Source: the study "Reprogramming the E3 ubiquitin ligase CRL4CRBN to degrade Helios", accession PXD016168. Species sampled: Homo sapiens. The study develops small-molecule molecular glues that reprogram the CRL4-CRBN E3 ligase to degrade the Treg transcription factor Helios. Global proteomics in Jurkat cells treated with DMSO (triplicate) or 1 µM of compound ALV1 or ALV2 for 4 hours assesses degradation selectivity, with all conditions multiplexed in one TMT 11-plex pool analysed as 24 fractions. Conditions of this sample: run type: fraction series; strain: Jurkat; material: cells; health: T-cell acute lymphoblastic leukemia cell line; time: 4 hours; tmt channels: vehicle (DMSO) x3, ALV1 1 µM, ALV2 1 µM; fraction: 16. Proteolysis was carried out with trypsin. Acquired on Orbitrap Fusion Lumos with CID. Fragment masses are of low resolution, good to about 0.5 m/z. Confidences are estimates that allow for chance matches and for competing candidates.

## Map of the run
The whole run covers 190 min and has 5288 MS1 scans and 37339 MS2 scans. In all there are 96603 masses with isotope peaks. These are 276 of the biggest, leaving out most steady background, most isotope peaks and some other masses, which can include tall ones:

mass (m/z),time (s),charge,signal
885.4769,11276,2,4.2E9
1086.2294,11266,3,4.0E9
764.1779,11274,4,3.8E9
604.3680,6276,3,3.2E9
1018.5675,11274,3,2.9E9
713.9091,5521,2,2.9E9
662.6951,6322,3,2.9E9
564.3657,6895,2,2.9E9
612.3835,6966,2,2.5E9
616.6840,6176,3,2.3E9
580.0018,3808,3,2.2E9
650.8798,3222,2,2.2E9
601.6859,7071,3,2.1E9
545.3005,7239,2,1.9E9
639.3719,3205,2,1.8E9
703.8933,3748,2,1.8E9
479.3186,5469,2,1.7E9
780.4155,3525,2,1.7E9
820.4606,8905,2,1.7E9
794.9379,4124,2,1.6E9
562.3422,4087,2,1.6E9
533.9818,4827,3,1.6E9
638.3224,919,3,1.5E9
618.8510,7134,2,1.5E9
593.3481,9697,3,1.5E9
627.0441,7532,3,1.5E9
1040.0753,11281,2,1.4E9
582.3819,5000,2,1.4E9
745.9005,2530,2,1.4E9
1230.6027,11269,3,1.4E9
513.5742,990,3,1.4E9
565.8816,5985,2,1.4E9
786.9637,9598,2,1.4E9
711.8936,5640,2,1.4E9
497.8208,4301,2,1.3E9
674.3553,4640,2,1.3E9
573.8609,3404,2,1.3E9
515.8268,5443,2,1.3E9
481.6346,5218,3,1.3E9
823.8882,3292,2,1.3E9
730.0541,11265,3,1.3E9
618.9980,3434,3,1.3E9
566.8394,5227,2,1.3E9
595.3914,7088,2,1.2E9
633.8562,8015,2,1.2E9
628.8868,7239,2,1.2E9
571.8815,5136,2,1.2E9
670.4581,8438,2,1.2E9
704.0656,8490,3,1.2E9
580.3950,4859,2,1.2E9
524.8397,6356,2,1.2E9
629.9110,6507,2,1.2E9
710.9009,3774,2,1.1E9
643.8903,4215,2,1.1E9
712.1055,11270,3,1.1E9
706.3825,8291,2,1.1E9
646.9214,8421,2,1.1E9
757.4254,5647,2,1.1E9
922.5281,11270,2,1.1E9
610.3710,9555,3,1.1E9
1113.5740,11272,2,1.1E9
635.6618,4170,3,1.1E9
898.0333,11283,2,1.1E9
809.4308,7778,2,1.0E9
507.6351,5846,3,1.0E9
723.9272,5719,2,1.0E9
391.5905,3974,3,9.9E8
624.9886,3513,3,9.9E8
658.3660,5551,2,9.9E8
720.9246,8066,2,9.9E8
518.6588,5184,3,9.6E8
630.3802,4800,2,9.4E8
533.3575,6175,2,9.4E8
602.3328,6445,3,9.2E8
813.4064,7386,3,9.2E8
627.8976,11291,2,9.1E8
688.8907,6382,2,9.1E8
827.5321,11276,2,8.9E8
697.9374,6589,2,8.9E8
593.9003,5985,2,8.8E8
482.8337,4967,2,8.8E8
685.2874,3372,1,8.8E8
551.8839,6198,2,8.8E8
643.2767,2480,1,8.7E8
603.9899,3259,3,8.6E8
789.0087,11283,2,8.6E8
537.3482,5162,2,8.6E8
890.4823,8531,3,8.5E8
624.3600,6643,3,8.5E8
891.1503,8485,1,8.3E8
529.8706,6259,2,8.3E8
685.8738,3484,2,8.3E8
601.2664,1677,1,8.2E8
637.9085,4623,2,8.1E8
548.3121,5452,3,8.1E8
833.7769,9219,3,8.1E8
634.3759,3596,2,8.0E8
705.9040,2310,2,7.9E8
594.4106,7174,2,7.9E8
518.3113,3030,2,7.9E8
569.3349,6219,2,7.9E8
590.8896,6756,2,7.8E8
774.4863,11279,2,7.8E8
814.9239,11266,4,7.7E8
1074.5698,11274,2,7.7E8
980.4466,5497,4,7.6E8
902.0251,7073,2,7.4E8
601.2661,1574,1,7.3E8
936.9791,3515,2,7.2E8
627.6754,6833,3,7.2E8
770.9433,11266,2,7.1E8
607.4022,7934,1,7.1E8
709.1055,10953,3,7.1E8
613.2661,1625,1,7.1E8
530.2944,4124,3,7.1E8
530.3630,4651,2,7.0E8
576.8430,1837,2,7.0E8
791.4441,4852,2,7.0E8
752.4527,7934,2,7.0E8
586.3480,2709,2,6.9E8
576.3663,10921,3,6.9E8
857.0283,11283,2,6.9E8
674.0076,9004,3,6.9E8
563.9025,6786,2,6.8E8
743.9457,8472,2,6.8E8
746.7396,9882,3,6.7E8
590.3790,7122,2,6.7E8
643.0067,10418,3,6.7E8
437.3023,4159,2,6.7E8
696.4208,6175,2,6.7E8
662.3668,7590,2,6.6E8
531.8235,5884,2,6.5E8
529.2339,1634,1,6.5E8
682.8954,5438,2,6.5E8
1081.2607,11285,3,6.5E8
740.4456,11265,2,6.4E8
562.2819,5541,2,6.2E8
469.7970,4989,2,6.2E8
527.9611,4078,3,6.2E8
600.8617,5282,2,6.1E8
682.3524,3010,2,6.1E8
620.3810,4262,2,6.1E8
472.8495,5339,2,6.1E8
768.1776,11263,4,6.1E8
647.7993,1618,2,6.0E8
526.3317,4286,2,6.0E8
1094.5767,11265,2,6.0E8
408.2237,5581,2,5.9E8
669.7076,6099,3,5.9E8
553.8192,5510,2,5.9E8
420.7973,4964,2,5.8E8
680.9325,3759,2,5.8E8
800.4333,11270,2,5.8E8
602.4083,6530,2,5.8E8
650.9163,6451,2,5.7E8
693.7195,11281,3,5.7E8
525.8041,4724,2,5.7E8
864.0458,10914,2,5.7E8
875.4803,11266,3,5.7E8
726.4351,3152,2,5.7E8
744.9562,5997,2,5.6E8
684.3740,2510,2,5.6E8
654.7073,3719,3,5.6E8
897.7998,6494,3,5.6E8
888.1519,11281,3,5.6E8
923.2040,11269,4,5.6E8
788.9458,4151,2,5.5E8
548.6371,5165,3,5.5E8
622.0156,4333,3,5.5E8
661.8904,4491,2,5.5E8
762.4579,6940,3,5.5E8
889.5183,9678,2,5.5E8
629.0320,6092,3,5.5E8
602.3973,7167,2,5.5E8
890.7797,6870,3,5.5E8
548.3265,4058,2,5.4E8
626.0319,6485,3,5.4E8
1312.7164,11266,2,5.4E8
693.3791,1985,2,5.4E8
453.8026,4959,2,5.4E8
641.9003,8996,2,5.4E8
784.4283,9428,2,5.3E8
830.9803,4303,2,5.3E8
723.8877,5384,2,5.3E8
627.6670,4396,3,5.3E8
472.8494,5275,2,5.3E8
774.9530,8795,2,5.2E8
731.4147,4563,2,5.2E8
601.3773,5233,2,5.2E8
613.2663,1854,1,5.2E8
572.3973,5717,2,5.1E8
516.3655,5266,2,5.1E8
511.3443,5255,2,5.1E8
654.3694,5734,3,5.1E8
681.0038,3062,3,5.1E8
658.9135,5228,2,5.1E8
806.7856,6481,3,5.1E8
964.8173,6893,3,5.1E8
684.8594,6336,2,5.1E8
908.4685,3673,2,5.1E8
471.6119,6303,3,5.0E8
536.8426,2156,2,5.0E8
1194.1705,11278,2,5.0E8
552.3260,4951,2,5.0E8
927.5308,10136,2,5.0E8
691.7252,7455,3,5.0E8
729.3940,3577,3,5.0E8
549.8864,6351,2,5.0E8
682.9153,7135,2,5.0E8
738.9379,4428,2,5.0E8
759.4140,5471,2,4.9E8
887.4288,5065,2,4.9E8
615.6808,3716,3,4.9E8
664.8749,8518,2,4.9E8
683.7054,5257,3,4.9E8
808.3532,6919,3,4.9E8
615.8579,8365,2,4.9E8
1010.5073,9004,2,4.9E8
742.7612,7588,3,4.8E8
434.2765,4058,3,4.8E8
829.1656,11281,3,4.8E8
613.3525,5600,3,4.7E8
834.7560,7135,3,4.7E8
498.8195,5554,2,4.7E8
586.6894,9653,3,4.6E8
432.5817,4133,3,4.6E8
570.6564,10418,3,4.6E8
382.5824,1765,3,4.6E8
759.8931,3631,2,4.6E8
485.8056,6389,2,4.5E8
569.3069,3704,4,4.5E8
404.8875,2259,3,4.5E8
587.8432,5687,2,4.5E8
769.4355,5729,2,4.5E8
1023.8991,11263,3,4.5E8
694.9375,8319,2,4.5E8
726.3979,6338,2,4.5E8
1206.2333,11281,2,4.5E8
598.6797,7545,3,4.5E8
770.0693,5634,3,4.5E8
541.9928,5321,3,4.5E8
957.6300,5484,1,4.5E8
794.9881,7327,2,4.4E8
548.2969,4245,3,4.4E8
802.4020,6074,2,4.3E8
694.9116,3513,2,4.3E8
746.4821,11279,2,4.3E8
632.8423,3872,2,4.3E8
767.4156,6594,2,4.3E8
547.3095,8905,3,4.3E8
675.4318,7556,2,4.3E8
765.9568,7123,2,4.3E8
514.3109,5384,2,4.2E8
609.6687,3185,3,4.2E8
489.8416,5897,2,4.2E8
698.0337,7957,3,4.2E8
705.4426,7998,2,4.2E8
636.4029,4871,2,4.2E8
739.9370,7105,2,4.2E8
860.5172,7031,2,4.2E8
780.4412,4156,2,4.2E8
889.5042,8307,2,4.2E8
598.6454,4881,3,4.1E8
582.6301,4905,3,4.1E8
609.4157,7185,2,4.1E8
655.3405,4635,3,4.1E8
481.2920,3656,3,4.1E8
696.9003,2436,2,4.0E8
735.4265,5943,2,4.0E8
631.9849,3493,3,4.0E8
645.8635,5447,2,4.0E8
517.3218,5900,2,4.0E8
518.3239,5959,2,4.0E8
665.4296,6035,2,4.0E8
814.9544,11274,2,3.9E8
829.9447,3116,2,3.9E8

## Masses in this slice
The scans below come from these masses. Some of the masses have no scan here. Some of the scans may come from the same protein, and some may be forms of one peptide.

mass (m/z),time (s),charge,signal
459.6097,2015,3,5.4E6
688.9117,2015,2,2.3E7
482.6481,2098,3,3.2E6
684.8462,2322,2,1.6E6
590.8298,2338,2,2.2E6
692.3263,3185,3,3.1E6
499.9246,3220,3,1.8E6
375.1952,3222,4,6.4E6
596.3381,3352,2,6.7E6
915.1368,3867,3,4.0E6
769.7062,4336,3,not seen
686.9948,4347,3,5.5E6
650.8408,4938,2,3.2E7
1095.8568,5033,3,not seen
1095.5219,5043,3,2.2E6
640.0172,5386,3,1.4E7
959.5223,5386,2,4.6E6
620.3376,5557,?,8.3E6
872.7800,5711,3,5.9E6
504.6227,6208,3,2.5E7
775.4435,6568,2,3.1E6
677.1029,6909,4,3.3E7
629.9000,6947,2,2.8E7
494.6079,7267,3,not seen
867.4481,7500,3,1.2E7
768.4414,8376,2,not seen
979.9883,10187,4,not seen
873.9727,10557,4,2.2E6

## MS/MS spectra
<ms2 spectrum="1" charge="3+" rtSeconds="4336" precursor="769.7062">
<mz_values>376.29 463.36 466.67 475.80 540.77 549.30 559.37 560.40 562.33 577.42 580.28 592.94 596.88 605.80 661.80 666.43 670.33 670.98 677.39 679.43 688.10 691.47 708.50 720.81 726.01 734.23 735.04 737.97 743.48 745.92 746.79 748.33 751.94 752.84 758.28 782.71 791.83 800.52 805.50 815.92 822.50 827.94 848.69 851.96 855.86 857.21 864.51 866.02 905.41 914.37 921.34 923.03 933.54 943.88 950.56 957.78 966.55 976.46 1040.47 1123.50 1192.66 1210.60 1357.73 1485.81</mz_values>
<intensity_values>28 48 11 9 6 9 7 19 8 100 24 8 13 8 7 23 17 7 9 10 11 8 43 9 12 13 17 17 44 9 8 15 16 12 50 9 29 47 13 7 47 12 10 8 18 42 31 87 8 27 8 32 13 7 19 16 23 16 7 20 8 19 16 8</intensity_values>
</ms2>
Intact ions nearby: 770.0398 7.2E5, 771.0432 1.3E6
ID: NLTHNPPSDFSFQNMNSK[TMT6plex] (99%)
What each peak is: 376.29 = y1; 463.36 = y2; 475.80 = y6^2; 549.30 = y7^2; 559.37 = y3-H2O; 560.40 = y3-NH3; 577.42 = y3; 580.28 = b5; 592.94 = y8^2; 596.88 = b11-H2O^2; 605.80 = b11^2; 666.43 = y9^2; 670.33 = b12-H2O^2; 677.39 = b6; 679.43 = b12^2; 691.47 = y4-NH3; 708.50 = y4; 743.48 = b13^2; 800.52 = b14^2; 805.50 = y5-NH3; 815.92 = y12^2; 822.50 = y5; 857.21 = b15-H2O^2; 864.51 = y13^2; 866.02 = b15^2; 921.34 = y14^2; 923.03 = b16^2; 933.54 = y6-NH3; 950.56 = y6; 966.55 = b17^2; 976.46 = b9; 1040.47 = y16^2; 1123.50 = b10; 1210.60 = b11; 1357.73 = b12; 1485.81 = b13

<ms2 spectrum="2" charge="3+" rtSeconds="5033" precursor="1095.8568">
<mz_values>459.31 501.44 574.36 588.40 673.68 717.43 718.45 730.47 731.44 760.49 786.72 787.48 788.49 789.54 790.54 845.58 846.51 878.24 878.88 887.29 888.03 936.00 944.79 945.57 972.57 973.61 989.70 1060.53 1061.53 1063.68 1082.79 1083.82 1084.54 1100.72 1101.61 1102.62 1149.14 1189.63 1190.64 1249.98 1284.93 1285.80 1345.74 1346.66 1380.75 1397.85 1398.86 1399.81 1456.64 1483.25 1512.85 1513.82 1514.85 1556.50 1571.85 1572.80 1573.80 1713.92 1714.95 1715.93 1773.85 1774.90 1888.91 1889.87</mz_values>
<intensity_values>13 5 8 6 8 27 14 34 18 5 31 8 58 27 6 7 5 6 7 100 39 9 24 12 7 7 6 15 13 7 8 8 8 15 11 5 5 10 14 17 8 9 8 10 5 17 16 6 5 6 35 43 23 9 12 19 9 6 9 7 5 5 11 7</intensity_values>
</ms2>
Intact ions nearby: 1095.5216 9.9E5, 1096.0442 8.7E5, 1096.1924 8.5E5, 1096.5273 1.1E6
ID: [TMT6plex]-SLASEAPSQPSLN[Deamidated]GGSPEGVESQDGVDHFR isolated at M+1 (85%); else anything else (15%)
What each peak is: 459.31 = y3; 501.44 = b3; 574.36 = y4; 588.40 = b4; 673.68 = y12^2; 717.43 = b5; 718.45 = b5 M+1; 730.47 = y6; 731.44 = y6 M+1; 760.49 = a6; 786.72 = y14^2; 788.49 = b6; 789.54 = b6 M+1; 845.58 = y7; 846.51 = y7 M+1; 887.29 = y17^2; 944.79 = y18^2; 972.57 = b8; 1060.53 = y9; 1061.53 = y9 M+1; 1100.72 = b9; 1101.61 = b9 M+1; 1189.63 = y10; 1284.93 = y25^2; 1345.74 = y12; 1380.75 = b12-NH3; 1397.85 = b12; 1398.86 = b12 M+1; 1456.64 = y13-H2O; 1512.85 = b13; 1571.85 = y14; 1713.92 = b16

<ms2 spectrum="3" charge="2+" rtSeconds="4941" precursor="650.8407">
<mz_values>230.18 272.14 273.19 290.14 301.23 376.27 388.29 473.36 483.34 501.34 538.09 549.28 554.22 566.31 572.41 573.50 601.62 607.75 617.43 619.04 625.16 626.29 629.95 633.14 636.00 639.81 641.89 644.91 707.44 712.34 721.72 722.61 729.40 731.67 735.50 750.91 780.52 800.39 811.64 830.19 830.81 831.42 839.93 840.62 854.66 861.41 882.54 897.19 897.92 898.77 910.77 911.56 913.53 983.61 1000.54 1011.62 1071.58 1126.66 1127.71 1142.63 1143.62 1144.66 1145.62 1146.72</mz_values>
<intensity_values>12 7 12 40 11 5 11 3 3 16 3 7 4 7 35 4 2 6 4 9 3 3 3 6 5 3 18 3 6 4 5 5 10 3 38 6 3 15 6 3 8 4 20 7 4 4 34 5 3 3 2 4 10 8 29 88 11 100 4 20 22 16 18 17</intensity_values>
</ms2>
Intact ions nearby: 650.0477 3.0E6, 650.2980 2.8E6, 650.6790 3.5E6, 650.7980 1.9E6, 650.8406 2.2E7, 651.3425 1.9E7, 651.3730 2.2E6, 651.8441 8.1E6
ID: [TMT6plex]-ASLAYFEDR (99%)
What each peak is: 272.14 = y2-H2O; 273.19 = y2-NH3 or a1; 290.14 = y2; 301.23 = b1; 388.29 = b2; 473.36 = a3; 483.34 = b3-H2O; 501.34 = b3; 549.28 = y4-NH3; 566.31 = y4; 572.41 = b4; 573.50 = b4 M+1; 641.89 = parent-H2O^2; 707.44 = a5; 712.34 = y5-NH3; 729.40 = y5; 735.50 = b5; 800.39 = y6; 882.54 = b6; 913.53 = y7; 983.61 = a7; 1000.54 = y8; 1011.62 = b7; 1126.66 = b8; 1127.71 = b8 M+1

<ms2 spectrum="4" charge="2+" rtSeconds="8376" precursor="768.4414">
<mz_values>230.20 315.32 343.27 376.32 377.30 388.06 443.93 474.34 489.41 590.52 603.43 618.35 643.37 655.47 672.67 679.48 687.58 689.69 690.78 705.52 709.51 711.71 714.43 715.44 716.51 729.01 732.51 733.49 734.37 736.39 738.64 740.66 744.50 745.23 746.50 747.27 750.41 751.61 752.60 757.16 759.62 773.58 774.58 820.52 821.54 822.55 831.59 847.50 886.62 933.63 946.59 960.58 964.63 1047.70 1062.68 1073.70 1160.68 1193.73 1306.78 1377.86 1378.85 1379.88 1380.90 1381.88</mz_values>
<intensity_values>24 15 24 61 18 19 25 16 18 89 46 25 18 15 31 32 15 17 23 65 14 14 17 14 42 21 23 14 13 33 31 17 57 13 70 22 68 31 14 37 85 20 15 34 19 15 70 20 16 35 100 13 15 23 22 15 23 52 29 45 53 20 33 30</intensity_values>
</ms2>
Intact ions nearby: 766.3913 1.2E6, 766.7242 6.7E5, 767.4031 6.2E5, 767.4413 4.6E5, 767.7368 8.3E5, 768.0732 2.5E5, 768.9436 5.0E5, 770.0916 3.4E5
ID: [TMT6plex]-IMELDDTLK[TMT6plex] (99%)
What each peak is: 315.32 = a1; 343.27 = b1; 376.32 = y1; 377.30 = y1 M+1; 474.34 = b2; 489.41 = y2; 590.52 = y3; 603.43 = b3; 705.52 = y4; 716.51 = b4; 759.62 = parent-H2O^2; 820.52 = y5; 821.54 = y5 M+1; 831.59 = b5; 933.63 = y6; 946.59 = b6; 1047.70 = b7; 1062.68 = y7; 1160.68 = b8; 1193.73 = y8

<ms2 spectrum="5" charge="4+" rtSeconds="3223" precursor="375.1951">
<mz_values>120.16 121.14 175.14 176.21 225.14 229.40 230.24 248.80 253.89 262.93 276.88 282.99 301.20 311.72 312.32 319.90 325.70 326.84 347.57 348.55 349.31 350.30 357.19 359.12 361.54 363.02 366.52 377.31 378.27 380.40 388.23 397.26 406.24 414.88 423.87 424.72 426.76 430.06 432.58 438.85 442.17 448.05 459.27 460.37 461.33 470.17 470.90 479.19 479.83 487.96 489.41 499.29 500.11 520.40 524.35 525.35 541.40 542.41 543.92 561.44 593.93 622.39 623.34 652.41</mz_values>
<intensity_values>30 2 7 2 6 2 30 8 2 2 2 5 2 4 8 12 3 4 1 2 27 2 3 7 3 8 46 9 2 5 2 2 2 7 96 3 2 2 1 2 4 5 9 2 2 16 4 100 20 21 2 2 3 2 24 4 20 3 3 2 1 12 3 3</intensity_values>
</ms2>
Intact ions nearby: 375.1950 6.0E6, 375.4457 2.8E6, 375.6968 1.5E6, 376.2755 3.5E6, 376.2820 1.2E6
ID: [TMT6plex]-FFQSHYFHR (99%)
What each peak is: 120.16 = immonium F; 175.14 = y1; 230.24 = y3^2; 311.72 = y4^2; 312.32 = y2; 349.31 = a1; 377.31 = b1; 378.27 = b1 M+1; 380.40 = y5^2; 423.87 = y6^2; 459.27 = y3; 460.37 = y3 M+1; 487.96 = y7^2; 520.40 = b6^2; 524.35 = b2; 525.35 = b2 M+1; 622.39 = y4; 623.34 = y4 M+1; 652.41 = b3

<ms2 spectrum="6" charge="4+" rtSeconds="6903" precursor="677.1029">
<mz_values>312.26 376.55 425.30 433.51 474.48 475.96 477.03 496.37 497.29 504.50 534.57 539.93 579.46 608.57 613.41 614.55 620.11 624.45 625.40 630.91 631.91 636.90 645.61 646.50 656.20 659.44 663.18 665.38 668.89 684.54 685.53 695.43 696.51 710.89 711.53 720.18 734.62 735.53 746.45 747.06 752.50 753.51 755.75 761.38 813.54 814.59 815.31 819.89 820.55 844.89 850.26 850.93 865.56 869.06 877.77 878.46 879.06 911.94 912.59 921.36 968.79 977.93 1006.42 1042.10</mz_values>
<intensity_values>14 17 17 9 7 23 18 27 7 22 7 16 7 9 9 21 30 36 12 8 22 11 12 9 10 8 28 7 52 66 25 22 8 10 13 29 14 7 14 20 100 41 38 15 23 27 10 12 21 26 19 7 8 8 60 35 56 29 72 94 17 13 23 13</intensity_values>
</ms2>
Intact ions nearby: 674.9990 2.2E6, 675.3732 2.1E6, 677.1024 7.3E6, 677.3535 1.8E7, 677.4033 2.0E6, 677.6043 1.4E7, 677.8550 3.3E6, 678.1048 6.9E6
ID: [TMT6plex]-LLLDEHGAC[Carbamidomethyl]LSAEDSLGAQALHR (99%)
What each peak is: 312.26 = y2; 425.30 = y3; 433.51 = y8^2; 475.96 = b6^2; 496.37 = y4; 497.29 = y4 M+1; 504.50 = b7^2; 534.57 = y10^2; 539.93 = b8^2; 620.11 = b9^2; 624.45 = y5; 625.40 = y5 M+1; 684.54 = b4; 685.53 = b4 M+1; 695.43 = y6; 696.51 = y6 M+1; 720.18 = b11^2; 734.62 = y14^2; 746.45 = b12-H2O^2; 752.50 = y7; 753.51 = y7 M+1; 755.75 = b12^2; 813.54 = b5; 814.59 = y15^2; 850.26 = y16^2; 865.56 = y8; 877.77 = b14^2; 878.46 = y17^2; 921.36 = b15^2; 968.79 = b16-H2O^2

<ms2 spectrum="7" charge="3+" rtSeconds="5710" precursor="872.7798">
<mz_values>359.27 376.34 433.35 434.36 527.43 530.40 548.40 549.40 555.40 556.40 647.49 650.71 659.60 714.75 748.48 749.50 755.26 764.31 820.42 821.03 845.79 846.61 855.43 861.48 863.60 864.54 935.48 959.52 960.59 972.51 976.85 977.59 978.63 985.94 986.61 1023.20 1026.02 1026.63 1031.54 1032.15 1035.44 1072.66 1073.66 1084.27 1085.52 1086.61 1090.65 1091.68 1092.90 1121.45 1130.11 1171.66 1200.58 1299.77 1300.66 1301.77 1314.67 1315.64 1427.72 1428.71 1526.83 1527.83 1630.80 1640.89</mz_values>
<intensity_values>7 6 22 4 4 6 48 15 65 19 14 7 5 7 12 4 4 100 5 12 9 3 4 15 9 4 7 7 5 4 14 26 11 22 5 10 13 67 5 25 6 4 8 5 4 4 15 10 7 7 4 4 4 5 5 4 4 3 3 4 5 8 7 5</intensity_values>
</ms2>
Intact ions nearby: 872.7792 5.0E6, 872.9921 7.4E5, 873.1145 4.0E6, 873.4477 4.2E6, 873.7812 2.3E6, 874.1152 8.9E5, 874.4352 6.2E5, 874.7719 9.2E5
ID: [TMT6plex]-EPVPM[Oxidation]QDQEQVLNDTVDGK[TMT6plex] (99%)
What each peak is: 376.34 = y1; 433.35 = y2; 434.36 = y2 M+1; 527.43 = a3; 530.40 = y3-H2O; 548.40 = y3; 549.40 = y3 M+1; 555.40 = b3; 556.40 = b3 M+1; 647.49 = y4; 659.60 = y10^2; 748.48 = y5; 749.50 = y5 M+1; 764.31 = b11^2; 820.42 = b12^2; 845.79 = y13^2; 863.60 = y6; 864.54 = y6 M+1; 959.52 = y7-H2O; 977.59 = y7; 978.63 = y7 M+1; 985.94 = b15^2; 1026.02 = b16-H2O^2; 1031.54 = y16^2; 1073.66 = y8-NH3; 1090.65 = y8; 1091.68 = y8 M+1; 1427.72 = b10; 1526.83 = b11

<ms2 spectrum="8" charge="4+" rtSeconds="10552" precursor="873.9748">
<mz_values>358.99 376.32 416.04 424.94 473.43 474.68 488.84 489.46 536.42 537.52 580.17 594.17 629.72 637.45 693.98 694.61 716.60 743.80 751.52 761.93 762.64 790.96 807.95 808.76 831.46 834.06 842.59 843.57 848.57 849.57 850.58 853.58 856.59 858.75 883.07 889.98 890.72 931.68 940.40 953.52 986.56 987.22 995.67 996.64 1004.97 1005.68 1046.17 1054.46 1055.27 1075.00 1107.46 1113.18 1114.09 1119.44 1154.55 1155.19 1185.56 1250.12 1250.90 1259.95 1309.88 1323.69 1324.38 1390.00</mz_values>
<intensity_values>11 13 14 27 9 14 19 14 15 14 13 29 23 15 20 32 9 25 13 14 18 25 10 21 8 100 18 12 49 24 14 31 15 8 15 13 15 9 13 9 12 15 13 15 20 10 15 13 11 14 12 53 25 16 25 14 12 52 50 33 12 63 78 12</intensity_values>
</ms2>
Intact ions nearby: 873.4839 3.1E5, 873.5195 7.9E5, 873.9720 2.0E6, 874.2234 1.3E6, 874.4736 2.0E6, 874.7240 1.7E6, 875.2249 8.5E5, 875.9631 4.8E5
ID: [TMT6plex]-EK[TMT6plex]PYPIAEVEQLDRLEEFPNTC[Carbamidomethyl]K[TMT6plex] (99%)
What each peak is: 358.99 = b2^2 or b1; 376.32 = y1; 424.94 = y5^2; 488.84 = b4^2; 536.42 = y2; 594.17 = b6^2; 629.72 = b7^2; 637.45 = y3; 693.98 = b8^2; 716.60 = b2; 751.52 = y4; 761.93 = y10^2; 831.46 = y5-NH3; 848.57 = y5; 849.57 = y5 M+1; 940.40 = y13^2; 995.67 = y6 or y14-H2O^2; 1004.97 = y14^2; 1107.46 = y7-NH3; 1154.55 = y17^2; 1185.56 = b16^2; 1250.12 = b17^2; 1323.69 = b18^2

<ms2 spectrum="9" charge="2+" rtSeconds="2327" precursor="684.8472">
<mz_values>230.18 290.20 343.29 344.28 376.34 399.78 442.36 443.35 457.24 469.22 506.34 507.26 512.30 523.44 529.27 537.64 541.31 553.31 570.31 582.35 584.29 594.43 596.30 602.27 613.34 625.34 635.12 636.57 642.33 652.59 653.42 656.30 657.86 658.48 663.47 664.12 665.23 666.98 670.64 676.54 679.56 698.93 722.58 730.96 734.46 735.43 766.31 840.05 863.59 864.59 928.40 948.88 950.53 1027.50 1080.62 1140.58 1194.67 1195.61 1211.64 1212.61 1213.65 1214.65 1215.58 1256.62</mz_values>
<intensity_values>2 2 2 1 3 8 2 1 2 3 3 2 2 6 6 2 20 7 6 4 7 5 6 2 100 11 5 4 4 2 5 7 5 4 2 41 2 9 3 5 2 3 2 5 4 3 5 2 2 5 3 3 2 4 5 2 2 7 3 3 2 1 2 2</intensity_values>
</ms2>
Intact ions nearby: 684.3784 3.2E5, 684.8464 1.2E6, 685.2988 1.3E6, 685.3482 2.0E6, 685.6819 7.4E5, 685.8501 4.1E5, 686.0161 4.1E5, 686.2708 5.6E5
ID: [TMT6plex]-LVYEESEDR (90%)
What each peak is: 290.20 = y2; 343.29 = b1; 506.34 = y4; 635.12 = y5; 734.46 = b4; 950.53 = b6; 1194.67 = b8

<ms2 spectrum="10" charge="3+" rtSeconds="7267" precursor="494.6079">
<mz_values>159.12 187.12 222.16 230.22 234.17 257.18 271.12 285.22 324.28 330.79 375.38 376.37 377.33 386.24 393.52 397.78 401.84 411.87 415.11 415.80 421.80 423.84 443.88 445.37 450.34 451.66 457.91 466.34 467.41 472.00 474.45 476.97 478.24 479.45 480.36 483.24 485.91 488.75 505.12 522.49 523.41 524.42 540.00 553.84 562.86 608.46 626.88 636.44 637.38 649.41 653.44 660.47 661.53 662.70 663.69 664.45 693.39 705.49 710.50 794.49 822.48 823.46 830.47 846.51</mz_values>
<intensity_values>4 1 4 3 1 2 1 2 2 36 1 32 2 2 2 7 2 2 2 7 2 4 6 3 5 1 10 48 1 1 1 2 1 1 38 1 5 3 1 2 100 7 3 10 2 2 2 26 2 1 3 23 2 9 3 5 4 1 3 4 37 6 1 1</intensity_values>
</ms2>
ID: [TMT6plex]-GYWWHFK[TMT6plex] (99%)
What each peak is: 159.12 = immonium W; 330.79 = y3^2; 376.37 = y1; 377.33 = y1 M+1; 423.84 = y4^2; 450.34 = b2; 480.36 = b5^2; 523.41 = y2; 524.42 = y2 M+1; 553.84 = b6^2; 636.44 = b3; 637.38 = b3 M+1; 660.47 = y3; 661.53 = y3 M+1; 822.48 = b4; 823.46 = b4 M+1

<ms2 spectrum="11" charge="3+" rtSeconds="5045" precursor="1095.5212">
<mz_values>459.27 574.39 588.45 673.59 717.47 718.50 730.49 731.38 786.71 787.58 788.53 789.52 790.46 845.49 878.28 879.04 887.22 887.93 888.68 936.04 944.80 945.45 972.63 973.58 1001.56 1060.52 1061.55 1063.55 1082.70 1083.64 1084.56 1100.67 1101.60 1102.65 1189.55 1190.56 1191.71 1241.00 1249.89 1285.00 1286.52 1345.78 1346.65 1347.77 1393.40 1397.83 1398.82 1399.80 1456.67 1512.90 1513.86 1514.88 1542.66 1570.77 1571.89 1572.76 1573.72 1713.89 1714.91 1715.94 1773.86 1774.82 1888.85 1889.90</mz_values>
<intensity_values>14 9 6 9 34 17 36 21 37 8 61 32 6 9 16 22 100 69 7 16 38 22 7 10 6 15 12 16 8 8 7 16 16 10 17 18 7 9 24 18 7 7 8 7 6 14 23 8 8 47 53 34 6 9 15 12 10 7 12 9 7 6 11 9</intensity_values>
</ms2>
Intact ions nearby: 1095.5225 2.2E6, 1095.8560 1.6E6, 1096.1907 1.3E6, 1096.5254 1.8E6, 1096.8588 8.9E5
ID: [TMT6plex]-SLASEAPSQPSLN[Deamidated]GGSPEGVESQDGVDHFR (95%)
What each peak is: 459.27 = y3; 574.39 = y4; 588.45 = b4; 673.59 = y12^2 or y5; 717.47 = b5; 718.50 = b5 M+1; 730.49 = y6; 731.38 = y6 M+1; 786.71 = y14^2; 788.53 = b6; 789.52 = b6 M+1; 845.49 = y7; 887.22 = y17^2; 944.80 = y18^2; 972.63 = b8; 973.58 = y8; 1060.52 = y9; 1061.55 = y9 M+1; 1082.70 = b9-H2O; 1083.64 = b9-NH3; 1084.56 = b9-NH3 M+1; 1100.67 = b9; 1189.55 = y10; 1285.00 = y25^2; 1345.78 = y12; 1397.83 = b12; 1456.67 = y13-H2O; 1512.90 = b13; 1513.86 = b13 M+1; 1571.89 = y14; 1572.76 = y14 M+1; 1713.89 = b16

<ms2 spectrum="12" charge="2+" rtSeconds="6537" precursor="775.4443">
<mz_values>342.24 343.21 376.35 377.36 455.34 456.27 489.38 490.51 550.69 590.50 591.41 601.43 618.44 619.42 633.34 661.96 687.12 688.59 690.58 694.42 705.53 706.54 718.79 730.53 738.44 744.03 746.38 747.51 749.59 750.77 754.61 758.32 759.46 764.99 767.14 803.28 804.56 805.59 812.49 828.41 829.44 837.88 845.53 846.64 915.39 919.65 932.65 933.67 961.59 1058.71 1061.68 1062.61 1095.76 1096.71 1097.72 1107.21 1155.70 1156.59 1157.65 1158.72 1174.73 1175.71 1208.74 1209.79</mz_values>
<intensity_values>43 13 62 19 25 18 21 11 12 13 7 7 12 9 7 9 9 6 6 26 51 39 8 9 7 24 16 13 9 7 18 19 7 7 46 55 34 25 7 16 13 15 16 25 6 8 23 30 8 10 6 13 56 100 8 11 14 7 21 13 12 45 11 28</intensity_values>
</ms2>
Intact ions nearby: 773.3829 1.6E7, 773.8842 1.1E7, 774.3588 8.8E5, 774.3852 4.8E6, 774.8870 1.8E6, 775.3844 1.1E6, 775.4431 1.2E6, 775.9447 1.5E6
ID: NNLIYQVDTLK[TMT6plex] (99%)
What each peak is: 342.24 = b3; 376.35 = y1; 377.36 = y1 M+1; 455.34 = b4; 489.38 = y2; 590.50 = y3; 591.41 = y3 M+1; 601.43 = b5-NH3; 618.44 = b5; 688.59 = y4-NH3; 705.53 = y4; 718.79 = y10^2; 746.38 = b6; 804.56 = y5; 828.41 = b7-NH3; 845.53 = b7; 932.65 = y6; 1061.68 = b9; 1095.76 = y7; 1157.65 = b10-NH3; 1158.72 = b10-NH3 M+1; 1174.73 = b10; 1208.74 = y8

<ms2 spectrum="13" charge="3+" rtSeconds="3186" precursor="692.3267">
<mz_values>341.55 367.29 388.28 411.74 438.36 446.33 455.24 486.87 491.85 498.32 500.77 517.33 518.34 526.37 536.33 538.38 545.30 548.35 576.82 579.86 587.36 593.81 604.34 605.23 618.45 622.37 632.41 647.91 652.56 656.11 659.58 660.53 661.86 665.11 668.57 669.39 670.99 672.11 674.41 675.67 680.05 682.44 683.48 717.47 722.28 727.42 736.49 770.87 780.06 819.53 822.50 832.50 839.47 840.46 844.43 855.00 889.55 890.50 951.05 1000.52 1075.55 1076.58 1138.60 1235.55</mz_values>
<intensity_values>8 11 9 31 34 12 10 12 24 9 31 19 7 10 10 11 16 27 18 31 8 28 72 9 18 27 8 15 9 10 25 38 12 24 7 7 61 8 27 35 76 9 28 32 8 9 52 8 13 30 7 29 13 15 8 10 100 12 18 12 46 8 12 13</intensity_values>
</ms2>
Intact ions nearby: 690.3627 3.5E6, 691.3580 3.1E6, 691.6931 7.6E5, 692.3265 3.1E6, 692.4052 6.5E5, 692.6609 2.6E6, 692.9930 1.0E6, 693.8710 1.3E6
ID: [TMT6plex]-HAPM[Oxidation]GTC[Carbamidomethyl]WGDISENVR (99%)
What each peak is: 341.55 = b4^2; 367.29 = b1; 388.28 = y3; 438.36 = b2; 500.77 = b7^2; 517.33 = y4; 518.34 = y4 M+1; 538.38 = y9^2; 587.36 = y5-NH3; 593.81 = b8^2; 604.34 = y5; 605.23 = y5 M+1; 618.45 = y10^2; 622.37 = b9^2; 670.99 = b10-H2O^2; 680.05 = b10^2; 682.44 = b4; 717.47 = y6; 727.42 = b11-H2O^2; 736.49 = b11^2; 770.87 = y13^2; 780.06 = b12^2; 819.53 = y14^2; 822.50 = b6-H2O; 832.50 = y7; 840.46 = b6; 844.43 = b13^2; 855.00 = y15^2; 889.55 = y8; 890.50 = y8 M+1; 951.05 = b15^2; 1000.52 = b7; 1075.55 = y9; 1076.58 = y9 M+1; 1235.55 = y10

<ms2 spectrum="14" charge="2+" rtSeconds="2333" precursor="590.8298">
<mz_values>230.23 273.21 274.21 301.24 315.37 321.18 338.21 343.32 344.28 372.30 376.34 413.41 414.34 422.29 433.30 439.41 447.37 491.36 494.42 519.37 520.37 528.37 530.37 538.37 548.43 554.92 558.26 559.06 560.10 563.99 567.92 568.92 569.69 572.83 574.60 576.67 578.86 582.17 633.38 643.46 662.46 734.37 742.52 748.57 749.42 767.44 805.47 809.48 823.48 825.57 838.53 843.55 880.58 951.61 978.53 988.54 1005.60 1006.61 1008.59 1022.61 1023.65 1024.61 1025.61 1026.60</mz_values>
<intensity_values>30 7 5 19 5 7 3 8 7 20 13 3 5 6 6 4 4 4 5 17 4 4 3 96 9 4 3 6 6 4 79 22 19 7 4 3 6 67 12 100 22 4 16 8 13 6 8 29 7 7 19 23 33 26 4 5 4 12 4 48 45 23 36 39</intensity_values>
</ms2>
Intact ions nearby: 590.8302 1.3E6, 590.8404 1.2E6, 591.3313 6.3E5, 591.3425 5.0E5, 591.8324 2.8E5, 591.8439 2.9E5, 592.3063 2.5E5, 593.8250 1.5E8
ID: [TMT6plex]-LANDVTYR (99%)
What each peak is: 315.37 = a1; 321.18 = y2-NH3; 338.21 = y2; 343.32 = b1; 414.34 = b2; 422.29 = y3-NH3; 439.41 = y3; 528.37 = b3; 538.37 = y4; 582.17 = parent-H2O^2; 643.46 = b4; 742.52 = b5; 749.42 = y6-H2O; 767.44 = y6; 825.57 = b6-H2O; 838.53 = y7; 843.55 = b6; 988.54 = b7-H2O; 1006.61 = b7

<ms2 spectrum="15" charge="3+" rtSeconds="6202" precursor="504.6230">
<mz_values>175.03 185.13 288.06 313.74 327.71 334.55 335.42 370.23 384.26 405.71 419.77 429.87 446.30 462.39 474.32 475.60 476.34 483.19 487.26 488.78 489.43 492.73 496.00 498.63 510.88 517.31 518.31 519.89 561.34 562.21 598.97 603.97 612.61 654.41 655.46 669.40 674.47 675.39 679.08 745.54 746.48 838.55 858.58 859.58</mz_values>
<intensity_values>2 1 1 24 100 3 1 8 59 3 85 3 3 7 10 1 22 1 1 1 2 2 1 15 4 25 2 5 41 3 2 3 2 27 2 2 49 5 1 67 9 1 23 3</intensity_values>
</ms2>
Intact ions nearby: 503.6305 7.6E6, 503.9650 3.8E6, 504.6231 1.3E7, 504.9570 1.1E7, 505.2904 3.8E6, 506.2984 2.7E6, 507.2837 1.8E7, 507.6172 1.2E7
ID: [TMT6plex]-ESAHLAISWLR (99%)
What each peak is: 327.71 = b4^2; 384.26 = b5^2; 419.77 = b6^2; 429.87 = y7^2; 446.30 = b2; 474.32 = y3; 476.34 = b7^2; 510.88 = b8-H2O^2; 517.31 = b3; 518.31 = b3 M+1; 519.89 = b8^2; 561.34 = y4; 562.21 = y4 M+1; 603.97 = b9-H2O^2; 654.41 = b4; 655.46 = b4 M+1; 669.40 = b10^2; 674.47 = y5; 675.39 = y5 M+1; 745.54 = y6; 746.48 = y6 M+1; 838.55 = b6; 858.58 = y7; 859.58 = y7 M+1

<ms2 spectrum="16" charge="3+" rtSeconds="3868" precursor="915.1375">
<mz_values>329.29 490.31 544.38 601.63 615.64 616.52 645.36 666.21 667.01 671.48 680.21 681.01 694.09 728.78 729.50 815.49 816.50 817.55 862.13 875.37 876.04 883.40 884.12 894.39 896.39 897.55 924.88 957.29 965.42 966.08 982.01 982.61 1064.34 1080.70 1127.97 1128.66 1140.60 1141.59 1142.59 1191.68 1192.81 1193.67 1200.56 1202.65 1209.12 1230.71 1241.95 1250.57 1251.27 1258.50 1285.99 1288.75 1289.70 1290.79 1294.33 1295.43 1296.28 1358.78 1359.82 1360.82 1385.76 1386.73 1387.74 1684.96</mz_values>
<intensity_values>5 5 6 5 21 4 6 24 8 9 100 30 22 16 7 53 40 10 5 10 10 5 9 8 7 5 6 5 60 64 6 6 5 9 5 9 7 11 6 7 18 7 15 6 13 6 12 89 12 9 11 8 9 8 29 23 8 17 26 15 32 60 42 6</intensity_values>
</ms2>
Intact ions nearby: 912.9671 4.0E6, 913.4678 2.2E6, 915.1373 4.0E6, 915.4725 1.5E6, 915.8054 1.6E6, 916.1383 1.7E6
ID: [TMT6plex]-VQENDGK[TMT6plex]EPPPVVNYEEDAR (99%)
What each peak is: 329.29 = b1; 490.31 = y4; 615.64 = b7^2; 680.21 = b8^2; 728.78 = b9^2; 815.49 = b5; 875.37 = b12^2; 896.39 = y7; 924.88 = b13^2; 965.42 = y15^2; 1127.97 = b16^2; 1191.68 = y10; 1288.75 = y11; 1358.78 = b8; 1385.76 = y12

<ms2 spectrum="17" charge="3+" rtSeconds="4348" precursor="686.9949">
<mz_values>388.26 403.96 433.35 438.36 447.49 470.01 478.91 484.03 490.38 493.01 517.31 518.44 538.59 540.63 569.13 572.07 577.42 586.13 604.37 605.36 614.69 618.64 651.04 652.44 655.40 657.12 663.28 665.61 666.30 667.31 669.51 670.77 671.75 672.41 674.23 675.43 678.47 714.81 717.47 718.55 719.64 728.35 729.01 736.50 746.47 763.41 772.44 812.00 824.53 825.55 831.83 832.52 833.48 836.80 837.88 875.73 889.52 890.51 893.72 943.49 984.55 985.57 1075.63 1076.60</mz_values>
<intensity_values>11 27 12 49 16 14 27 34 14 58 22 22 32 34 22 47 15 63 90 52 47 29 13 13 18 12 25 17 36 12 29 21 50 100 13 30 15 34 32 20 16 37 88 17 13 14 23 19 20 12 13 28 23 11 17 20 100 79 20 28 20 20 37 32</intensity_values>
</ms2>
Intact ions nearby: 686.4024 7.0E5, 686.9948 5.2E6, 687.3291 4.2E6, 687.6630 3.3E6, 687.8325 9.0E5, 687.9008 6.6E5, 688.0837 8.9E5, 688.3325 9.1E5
Relative to scan 13, this peptide measures about 16.00 Da lighter. Recurring here: that scan's y4, y5, y6, y7, y8, y9, y9^2 and y10^2. Moved by the same mass, divided by the ion's charge: that scan's b4 to 666.30, b6 to 824.53, b7 to 984.55, b7^2 to 493.01, b8^2 to 586.13.
ID: [TMT6plex]-HAPMGTC[Carbamidomethyl]WGDISENVR (99%)
What each peak is: 388.26 = y3; 438.36 = b2; 493.01 = b7^2; 517.31 = y4; 538.59 = y9^2; 586.13 = b8^2; 604.37 = y5; 614.69 = b9^2; 618.64 = y10^2; 666.30 = b4; 667.31 = b4 M+1; 671.75 = b10^2; 717.47 = y6; 728.35 = b11^2; 824.53 = b6; 825.55 = b6 M+1; 832.52 = y7; 836.80 = b13^2; 889.52 = y8; 893.72 = b14^2; 984.55 = b7; 1075.63 = y9

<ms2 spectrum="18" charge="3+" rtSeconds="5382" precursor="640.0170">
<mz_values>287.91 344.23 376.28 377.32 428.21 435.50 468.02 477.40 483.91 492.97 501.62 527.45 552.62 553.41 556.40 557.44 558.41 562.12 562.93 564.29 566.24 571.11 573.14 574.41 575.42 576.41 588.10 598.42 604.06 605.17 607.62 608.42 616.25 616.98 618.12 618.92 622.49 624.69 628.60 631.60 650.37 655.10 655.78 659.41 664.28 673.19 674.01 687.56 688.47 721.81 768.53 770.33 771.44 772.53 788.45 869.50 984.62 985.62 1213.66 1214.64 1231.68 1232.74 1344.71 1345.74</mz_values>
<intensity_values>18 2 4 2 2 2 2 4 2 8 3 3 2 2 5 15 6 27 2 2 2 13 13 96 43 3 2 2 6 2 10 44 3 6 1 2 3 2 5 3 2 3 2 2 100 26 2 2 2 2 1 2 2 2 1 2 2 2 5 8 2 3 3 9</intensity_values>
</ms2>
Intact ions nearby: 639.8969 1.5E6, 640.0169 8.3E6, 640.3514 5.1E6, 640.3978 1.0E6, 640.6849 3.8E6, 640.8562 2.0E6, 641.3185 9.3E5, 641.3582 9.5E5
ID: [TMT6plex]-VEVPNTDC[Carbamidomethyl]SLPTK[TMT6plex] (99%)
What each peak is: 287.91 = y3^2; 376.28 = y1; 468.02 = y6^2; 477.40 = y2; 483.91 = b7-H2O^2; 492.97 = b7^2; 556.40 = y3-H2O; 557.44 = b3; 558.41 = b3 M+1; 573.14 = b8^2; 574.41 = y3; 575.42 = y3 M+1; 607.62 = b9-H2O^2; 616.25 = b9^2; 664.28 = b10-H2O^2; 673.19 = b10^2; 768.53 = b5; 869.50 = b6; 984.62 = b7; 1213.66 = b9-H2O; 1214.64 = b9-NH3; 1231.68 = b9; 1344.71 = b10

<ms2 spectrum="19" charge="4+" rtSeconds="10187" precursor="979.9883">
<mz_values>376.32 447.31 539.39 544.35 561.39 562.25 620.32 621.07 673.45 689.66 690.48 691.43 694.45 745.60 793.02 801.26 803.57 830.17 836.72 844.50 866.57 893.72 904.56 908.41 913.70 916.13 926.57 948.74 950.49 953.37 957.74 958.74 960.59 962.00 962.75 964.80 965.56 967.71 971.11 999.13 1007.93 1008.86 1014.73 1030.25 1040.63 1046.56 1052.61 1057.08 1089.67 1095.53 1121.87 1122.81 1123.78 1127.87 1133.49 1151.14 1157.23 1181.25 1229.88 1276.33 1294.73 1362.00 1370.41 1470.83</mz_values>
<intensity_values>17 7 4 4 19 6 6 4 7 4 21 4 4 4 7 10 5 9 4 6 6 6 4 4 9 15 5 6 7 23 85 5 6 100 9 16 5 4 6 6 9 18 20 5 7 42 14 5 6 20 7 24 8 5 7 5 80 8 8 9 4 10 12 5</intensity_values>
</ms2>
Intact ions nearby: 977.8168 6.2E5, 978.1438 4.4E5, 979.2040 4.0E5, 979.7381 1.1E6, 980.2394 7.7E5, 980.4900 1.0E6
ID: unassigned

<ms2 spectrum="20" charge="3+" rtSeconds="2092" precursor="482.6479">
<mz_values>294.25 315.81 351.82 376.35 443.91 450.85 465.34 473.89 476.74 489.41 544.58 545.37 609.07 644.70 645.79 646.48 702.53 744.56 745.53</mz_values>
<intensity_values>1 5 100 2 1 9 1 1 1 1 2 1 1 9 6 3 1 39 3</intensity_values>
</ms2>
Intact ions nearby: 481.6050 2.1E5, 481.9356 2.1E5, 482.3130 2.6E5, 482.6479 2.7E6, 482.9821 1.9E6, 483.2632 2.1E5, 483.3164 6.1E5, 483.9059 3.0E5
ID: [TMT6plex]-K[TMT6plex]DPSALK[TMT6plex] (99%)
What each peak is: 351.82 = b2^2; 744.56 = y5; 745.53 = y5 M+1

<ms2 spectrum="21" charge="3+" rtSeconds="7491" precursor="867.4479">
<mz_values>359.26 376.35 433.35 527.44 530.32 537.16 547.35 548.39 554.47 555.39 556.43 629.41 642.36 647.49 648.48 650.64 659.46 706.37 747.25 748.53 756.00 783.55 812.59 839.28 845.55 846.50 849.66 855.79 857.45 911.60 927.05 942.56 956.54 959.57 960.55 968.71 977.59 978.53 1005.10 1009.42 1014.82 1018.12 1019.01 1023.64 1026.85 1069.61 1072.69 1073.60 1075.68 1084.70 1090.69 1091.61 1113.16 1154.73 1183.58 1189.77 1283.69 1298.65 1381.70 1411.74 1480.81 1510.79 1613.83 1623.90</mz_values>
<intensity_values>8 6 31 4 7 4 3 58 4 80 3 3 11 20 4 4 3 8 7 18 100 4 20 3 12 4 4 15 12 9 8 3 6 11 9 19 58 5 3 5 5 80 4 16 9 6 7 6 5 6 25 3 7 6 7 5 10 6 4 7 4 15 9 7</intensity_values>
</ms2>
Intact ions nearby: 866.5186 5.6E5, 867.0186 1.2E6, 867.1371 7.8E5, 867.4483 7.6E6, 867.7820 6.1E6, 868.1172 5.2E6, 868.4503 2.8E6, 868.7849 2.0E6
Relative to scan 7, this peptide measures about 16.00 Da lighter. Shared peaks include that scan's y1, y2, y3, y4, y5, y7, y8 and y10^2. Shifted by that mass, divided by the ion's charge: that scan's b10 to 1411.74, b11 to 1510.79, b11^2 to 756.00, b12^2 to 812.59, y16^2 to 1023.64.
ID: [TMT6plex]-EPVPMQDQEQVLNDTVDGK[TMT6plex] (99%)
What each peak is: 359.26 = b1; 376.35 = y1; 433.35 = y2; 527.44 = a3; 530.32 = y3-H2O; 548.39 = y3; 555.39 = b3; 556.43 = b3 M+1; 629.41 = y4-H2O; 642.36 = b9^2; 647.49 = y4; 648.48 = y4 M+1; 659.46 = y10^2; 706.37 = b10^2; 748.53 = y5; 756.00 = b11^2; 783.55 = b5; 812.59 = b12^2; 845.55 = y13^2 or y6-H2O; 911.60 = b6; 927.05 = b14^2; 959.57 = y7-H2O; 968.71 = b15-H2O^2; 977.59 = y7; 978.53 = y7 M+1; 1018.12 = b16-H2O^2; 1023.64 = y16^2; 1026.85 = b16^2; 1072.69 = y8-H2O; 1075.68 = b17-H2O^2; 1084.70 = b17^2; 1090.69 = y8; 1091.61 = y8 M+1; 1154.73 = b8; 1189.77 = y9; 1283.69 = b9; 1411.74 = b10; 1510.79 = b11; 1623.90 = b12

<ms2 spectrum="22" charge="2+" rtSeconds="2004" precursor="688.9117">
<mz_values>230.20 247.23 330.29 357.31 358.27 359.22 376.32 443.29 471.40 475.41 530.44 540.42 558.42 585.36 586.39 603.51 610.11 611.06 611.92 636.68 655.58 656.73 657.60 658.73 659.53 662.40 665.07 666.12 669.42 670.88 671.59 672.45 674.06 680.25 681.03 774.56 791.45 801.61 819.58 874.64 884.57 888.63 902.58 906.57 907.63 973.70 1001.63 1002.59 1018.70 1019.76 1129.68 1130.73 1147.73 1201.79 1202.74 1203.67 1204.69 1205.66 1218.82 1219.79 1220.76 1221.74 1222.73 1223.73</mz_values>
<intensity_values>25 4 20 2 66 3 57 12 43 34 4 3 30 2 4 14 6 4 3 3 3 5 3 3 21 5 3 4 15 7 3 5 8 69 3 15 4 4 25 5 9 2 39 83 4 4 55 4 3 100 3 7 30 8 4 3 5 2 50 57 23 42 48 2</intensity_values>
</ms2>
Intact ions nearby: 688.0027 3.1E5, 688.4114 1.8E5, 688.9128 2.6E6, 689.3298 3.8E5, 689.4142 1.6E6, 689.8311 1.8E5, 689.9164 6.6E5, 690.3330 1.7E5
ID: [TMT6plex]-QLSESQVK[TMT6plex] (99%)
What each peak is: 330.29 = a1; 358.27 = b1; 359.22 = b1 M+1; 376.32 = y1; 443.29 = a2; 471.40 = b2; 475.41 = y2; 530.44 = a3; 540.42 = b3-H2O; 558.42 = b3; 586.39 = y3-NH3; 603.51 = y3; 659.53 = a4; 669.42 = b4-H2O; 672.45 = y4-H2O; 680.25 = parent-H2O^2; 774.56 = b5; 801.61 = y5-H2O; 819.58 = y5; 874.64 = a6; 884.57 = b6-H2O; 888.63 = y6-H2O; 902.58 = b6; 906.57 = y6; 907.63 = y6 M+1; 973.70 = a7; 1001.63 = b7; 1019.76 = y7

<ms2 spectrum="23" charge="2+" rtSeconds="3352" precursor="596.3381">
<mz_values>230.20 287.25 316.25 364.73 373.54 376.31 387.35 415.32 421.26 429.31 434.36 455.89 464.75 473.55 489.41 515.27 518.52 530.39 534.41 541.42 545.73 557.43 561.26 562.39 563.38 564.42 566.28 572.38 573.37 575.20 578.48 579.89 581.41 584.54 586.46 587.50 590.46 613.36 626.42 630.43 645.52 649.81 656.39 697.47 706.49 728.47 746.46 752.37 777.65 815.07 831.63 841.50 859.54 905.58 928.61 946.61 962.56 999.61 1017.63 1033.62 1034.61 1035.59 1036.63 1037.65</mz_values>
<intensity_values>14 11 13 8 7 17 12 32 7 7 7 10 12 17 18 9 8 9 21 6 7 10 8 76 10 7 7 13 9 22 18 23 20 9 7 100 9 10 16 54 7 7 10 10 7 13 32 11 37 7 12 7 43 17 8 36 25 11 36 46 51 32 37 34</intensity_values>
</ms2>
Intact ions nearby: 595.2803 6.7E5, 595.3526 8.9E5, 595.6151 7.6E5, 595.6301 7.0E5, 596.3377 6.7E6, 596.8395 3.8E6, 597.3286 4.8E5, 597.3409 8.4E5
ID: [TMT6plex]-GQFPSLSAR (99%)
What each peak is: 287.25 = b1; 387.35 = a2; 415.32 = b2; 429.31 = y4-NH3; 534.41 = a3; 562.39 = b3; 563.38 = b3 M+1; 587.50 = parent-H2O^2; 613.36 = y6-NH3; 630.43 = y6; 728.47 = b5-H2O; 746.46 = b5; 777.65 = y7; 841.50 = b6-H2O; 859.54 = b6; 905.58 = y8; 928.61 = b7-H2O; 946.61 = b7; 999.61 = b8-H2O; 1017.63 = b8

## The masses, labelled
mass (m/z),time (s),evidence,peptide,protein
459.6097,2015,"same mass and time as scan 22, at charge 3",[TMT6plex]-QLSESQVK[TMT6plex],PPP2CA
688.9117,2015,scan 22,[TMT6plex]-QLSESQVK[TMT6plex],PPP2CA
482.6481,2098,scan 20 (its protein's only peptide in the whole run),[TMT6plex]-K[TMT6plex]DPSALK[TMT6plex],FCF1 (rests on one peptide)
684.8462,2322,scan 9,[TMT6plex]-LVYEESEDR,MBTD1
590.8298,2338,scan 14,[TMT6plex]-LANDVTYR,IGHMBP2
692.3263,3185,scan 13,[TMT6plex]-HAPM[Oxidation]GTC[Carbamidomethyl]WGDISENVR,MBTD1
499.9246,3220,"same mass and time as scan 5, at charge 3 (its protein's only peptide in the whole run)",[TMT6plex]-FFQSHYFHR,GTF2H1 (rests on one peptide)
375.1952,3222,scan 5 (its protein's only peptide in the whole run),[TMT6plex]-FFQSHYFHR,GTF2H1 (rests on one peptide)
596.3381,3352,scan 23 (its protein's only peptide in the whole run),[TMT6plex]-GQFPSLSAR,CFAP410 (rests on one peptide)
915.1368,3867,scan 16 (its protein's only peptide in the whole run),[TMT6plex]-VQENDGK[TMT6plex]EPPPVVNYEEDAR,FER (rests on one peptide)
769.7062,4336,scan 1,NLTHNPPSDFSFQNMNSK[TMT6plex],STK38L
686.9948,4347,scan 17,[TMT6plex]-HAPMGTC[Carbamidomethyl]WGDISENVR,MBTD1
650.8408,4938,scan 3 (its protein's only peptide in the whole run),[TMT6plex]-ASLAYFEDR,ITK (rests on one peptide)
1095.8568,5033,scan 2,[TMT6plex]-SLASEAPSQPSLN[Deamidated]GGSPEGVESQDGVDHFR isolated at M+1,IGHMBP2
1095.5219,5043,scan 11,[TMT6plex]-SLASEAPSQPSLN[Deamidated]GGSPEGVESQDGVDHFR,IGHMBP2
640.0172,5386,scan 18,[TMT6plex]-VEVPNTDC[Carbamidomethyl]SLPTK[TMT6plex],MBTD1
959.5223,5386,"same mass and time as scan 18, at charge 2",[TMT6plex]-VEVPNTDC[Carbamidomethyl]SLPTK[TMT6plex],MBTD1
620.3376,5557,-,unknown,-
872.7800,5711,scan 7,[TMT6plex]-EPVPM[Oxidation]QDQEQVLNDTVDGK[TMT6plex],RASA1
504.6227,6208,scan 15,[TMT6plex]-ESAHLAISWLR,LONP2
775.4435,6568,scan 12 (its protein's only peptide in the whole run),NNLIYQVDTLK[TMT6plex],LRRFIP2 (rests on one peptide)
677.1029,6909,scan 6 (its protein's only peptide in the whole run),[TMT6plex]-LLLDEHGAC[Carbamidomethyl]LSAEDSLGAQALHR,ANKRD16 (rests on one peptide)
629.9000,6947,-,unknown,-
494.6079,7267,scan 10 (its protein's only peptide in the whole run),[TMT6plex]-GYWWHFK[TMT6plex],MED6 (rests on one peptide)
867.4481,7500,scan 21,[TMT6plex]-EPVPMQDQEQVLNDTVDGK[TMT6plex],RASA1
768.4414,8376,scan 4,[TMT6plex]-IMELDDTLK[TMT6plex],PPP2CA (or a close relative)
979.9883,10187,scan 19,unknown,-
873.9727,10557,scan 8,[TMT6plex]-EK[TMT6plex]PYPIAEVEQLDRLEEFPNTC[Carbamidomethyl]K[TMT6plex],LONP2

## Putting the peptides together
- Scans 2, 11 and 14: 2 peptides of DNA-binding protein SMUBP-2 (IGHMBP2, P38935). These scans cover residues 139-146 and 701-730 of its 993 residues.
- Scans 4 and 22: 2 peptides of Serine/threonine-protein phosphatase 2A catalytic subunit alpha isoform (PPP2CA, P67775). These scans cover residues 22-29 and 275-283 of its 309 residues. 1 of the peptides could also come from a close relative.
- Scans 8 and 15: 2 peptides of Lon protease homolog 2, peroxisomal (LONP2, Q86WA8). These scans cover residues 116-138 and 695-705 of its 852 residues.
- Scans 9, 13, 17 and 18: 3 peptides of MBT domain-containing protein 1 (MBTD1, Q05BQ5). These scans cover residues 162-190 and 317-325 of its 628 residues.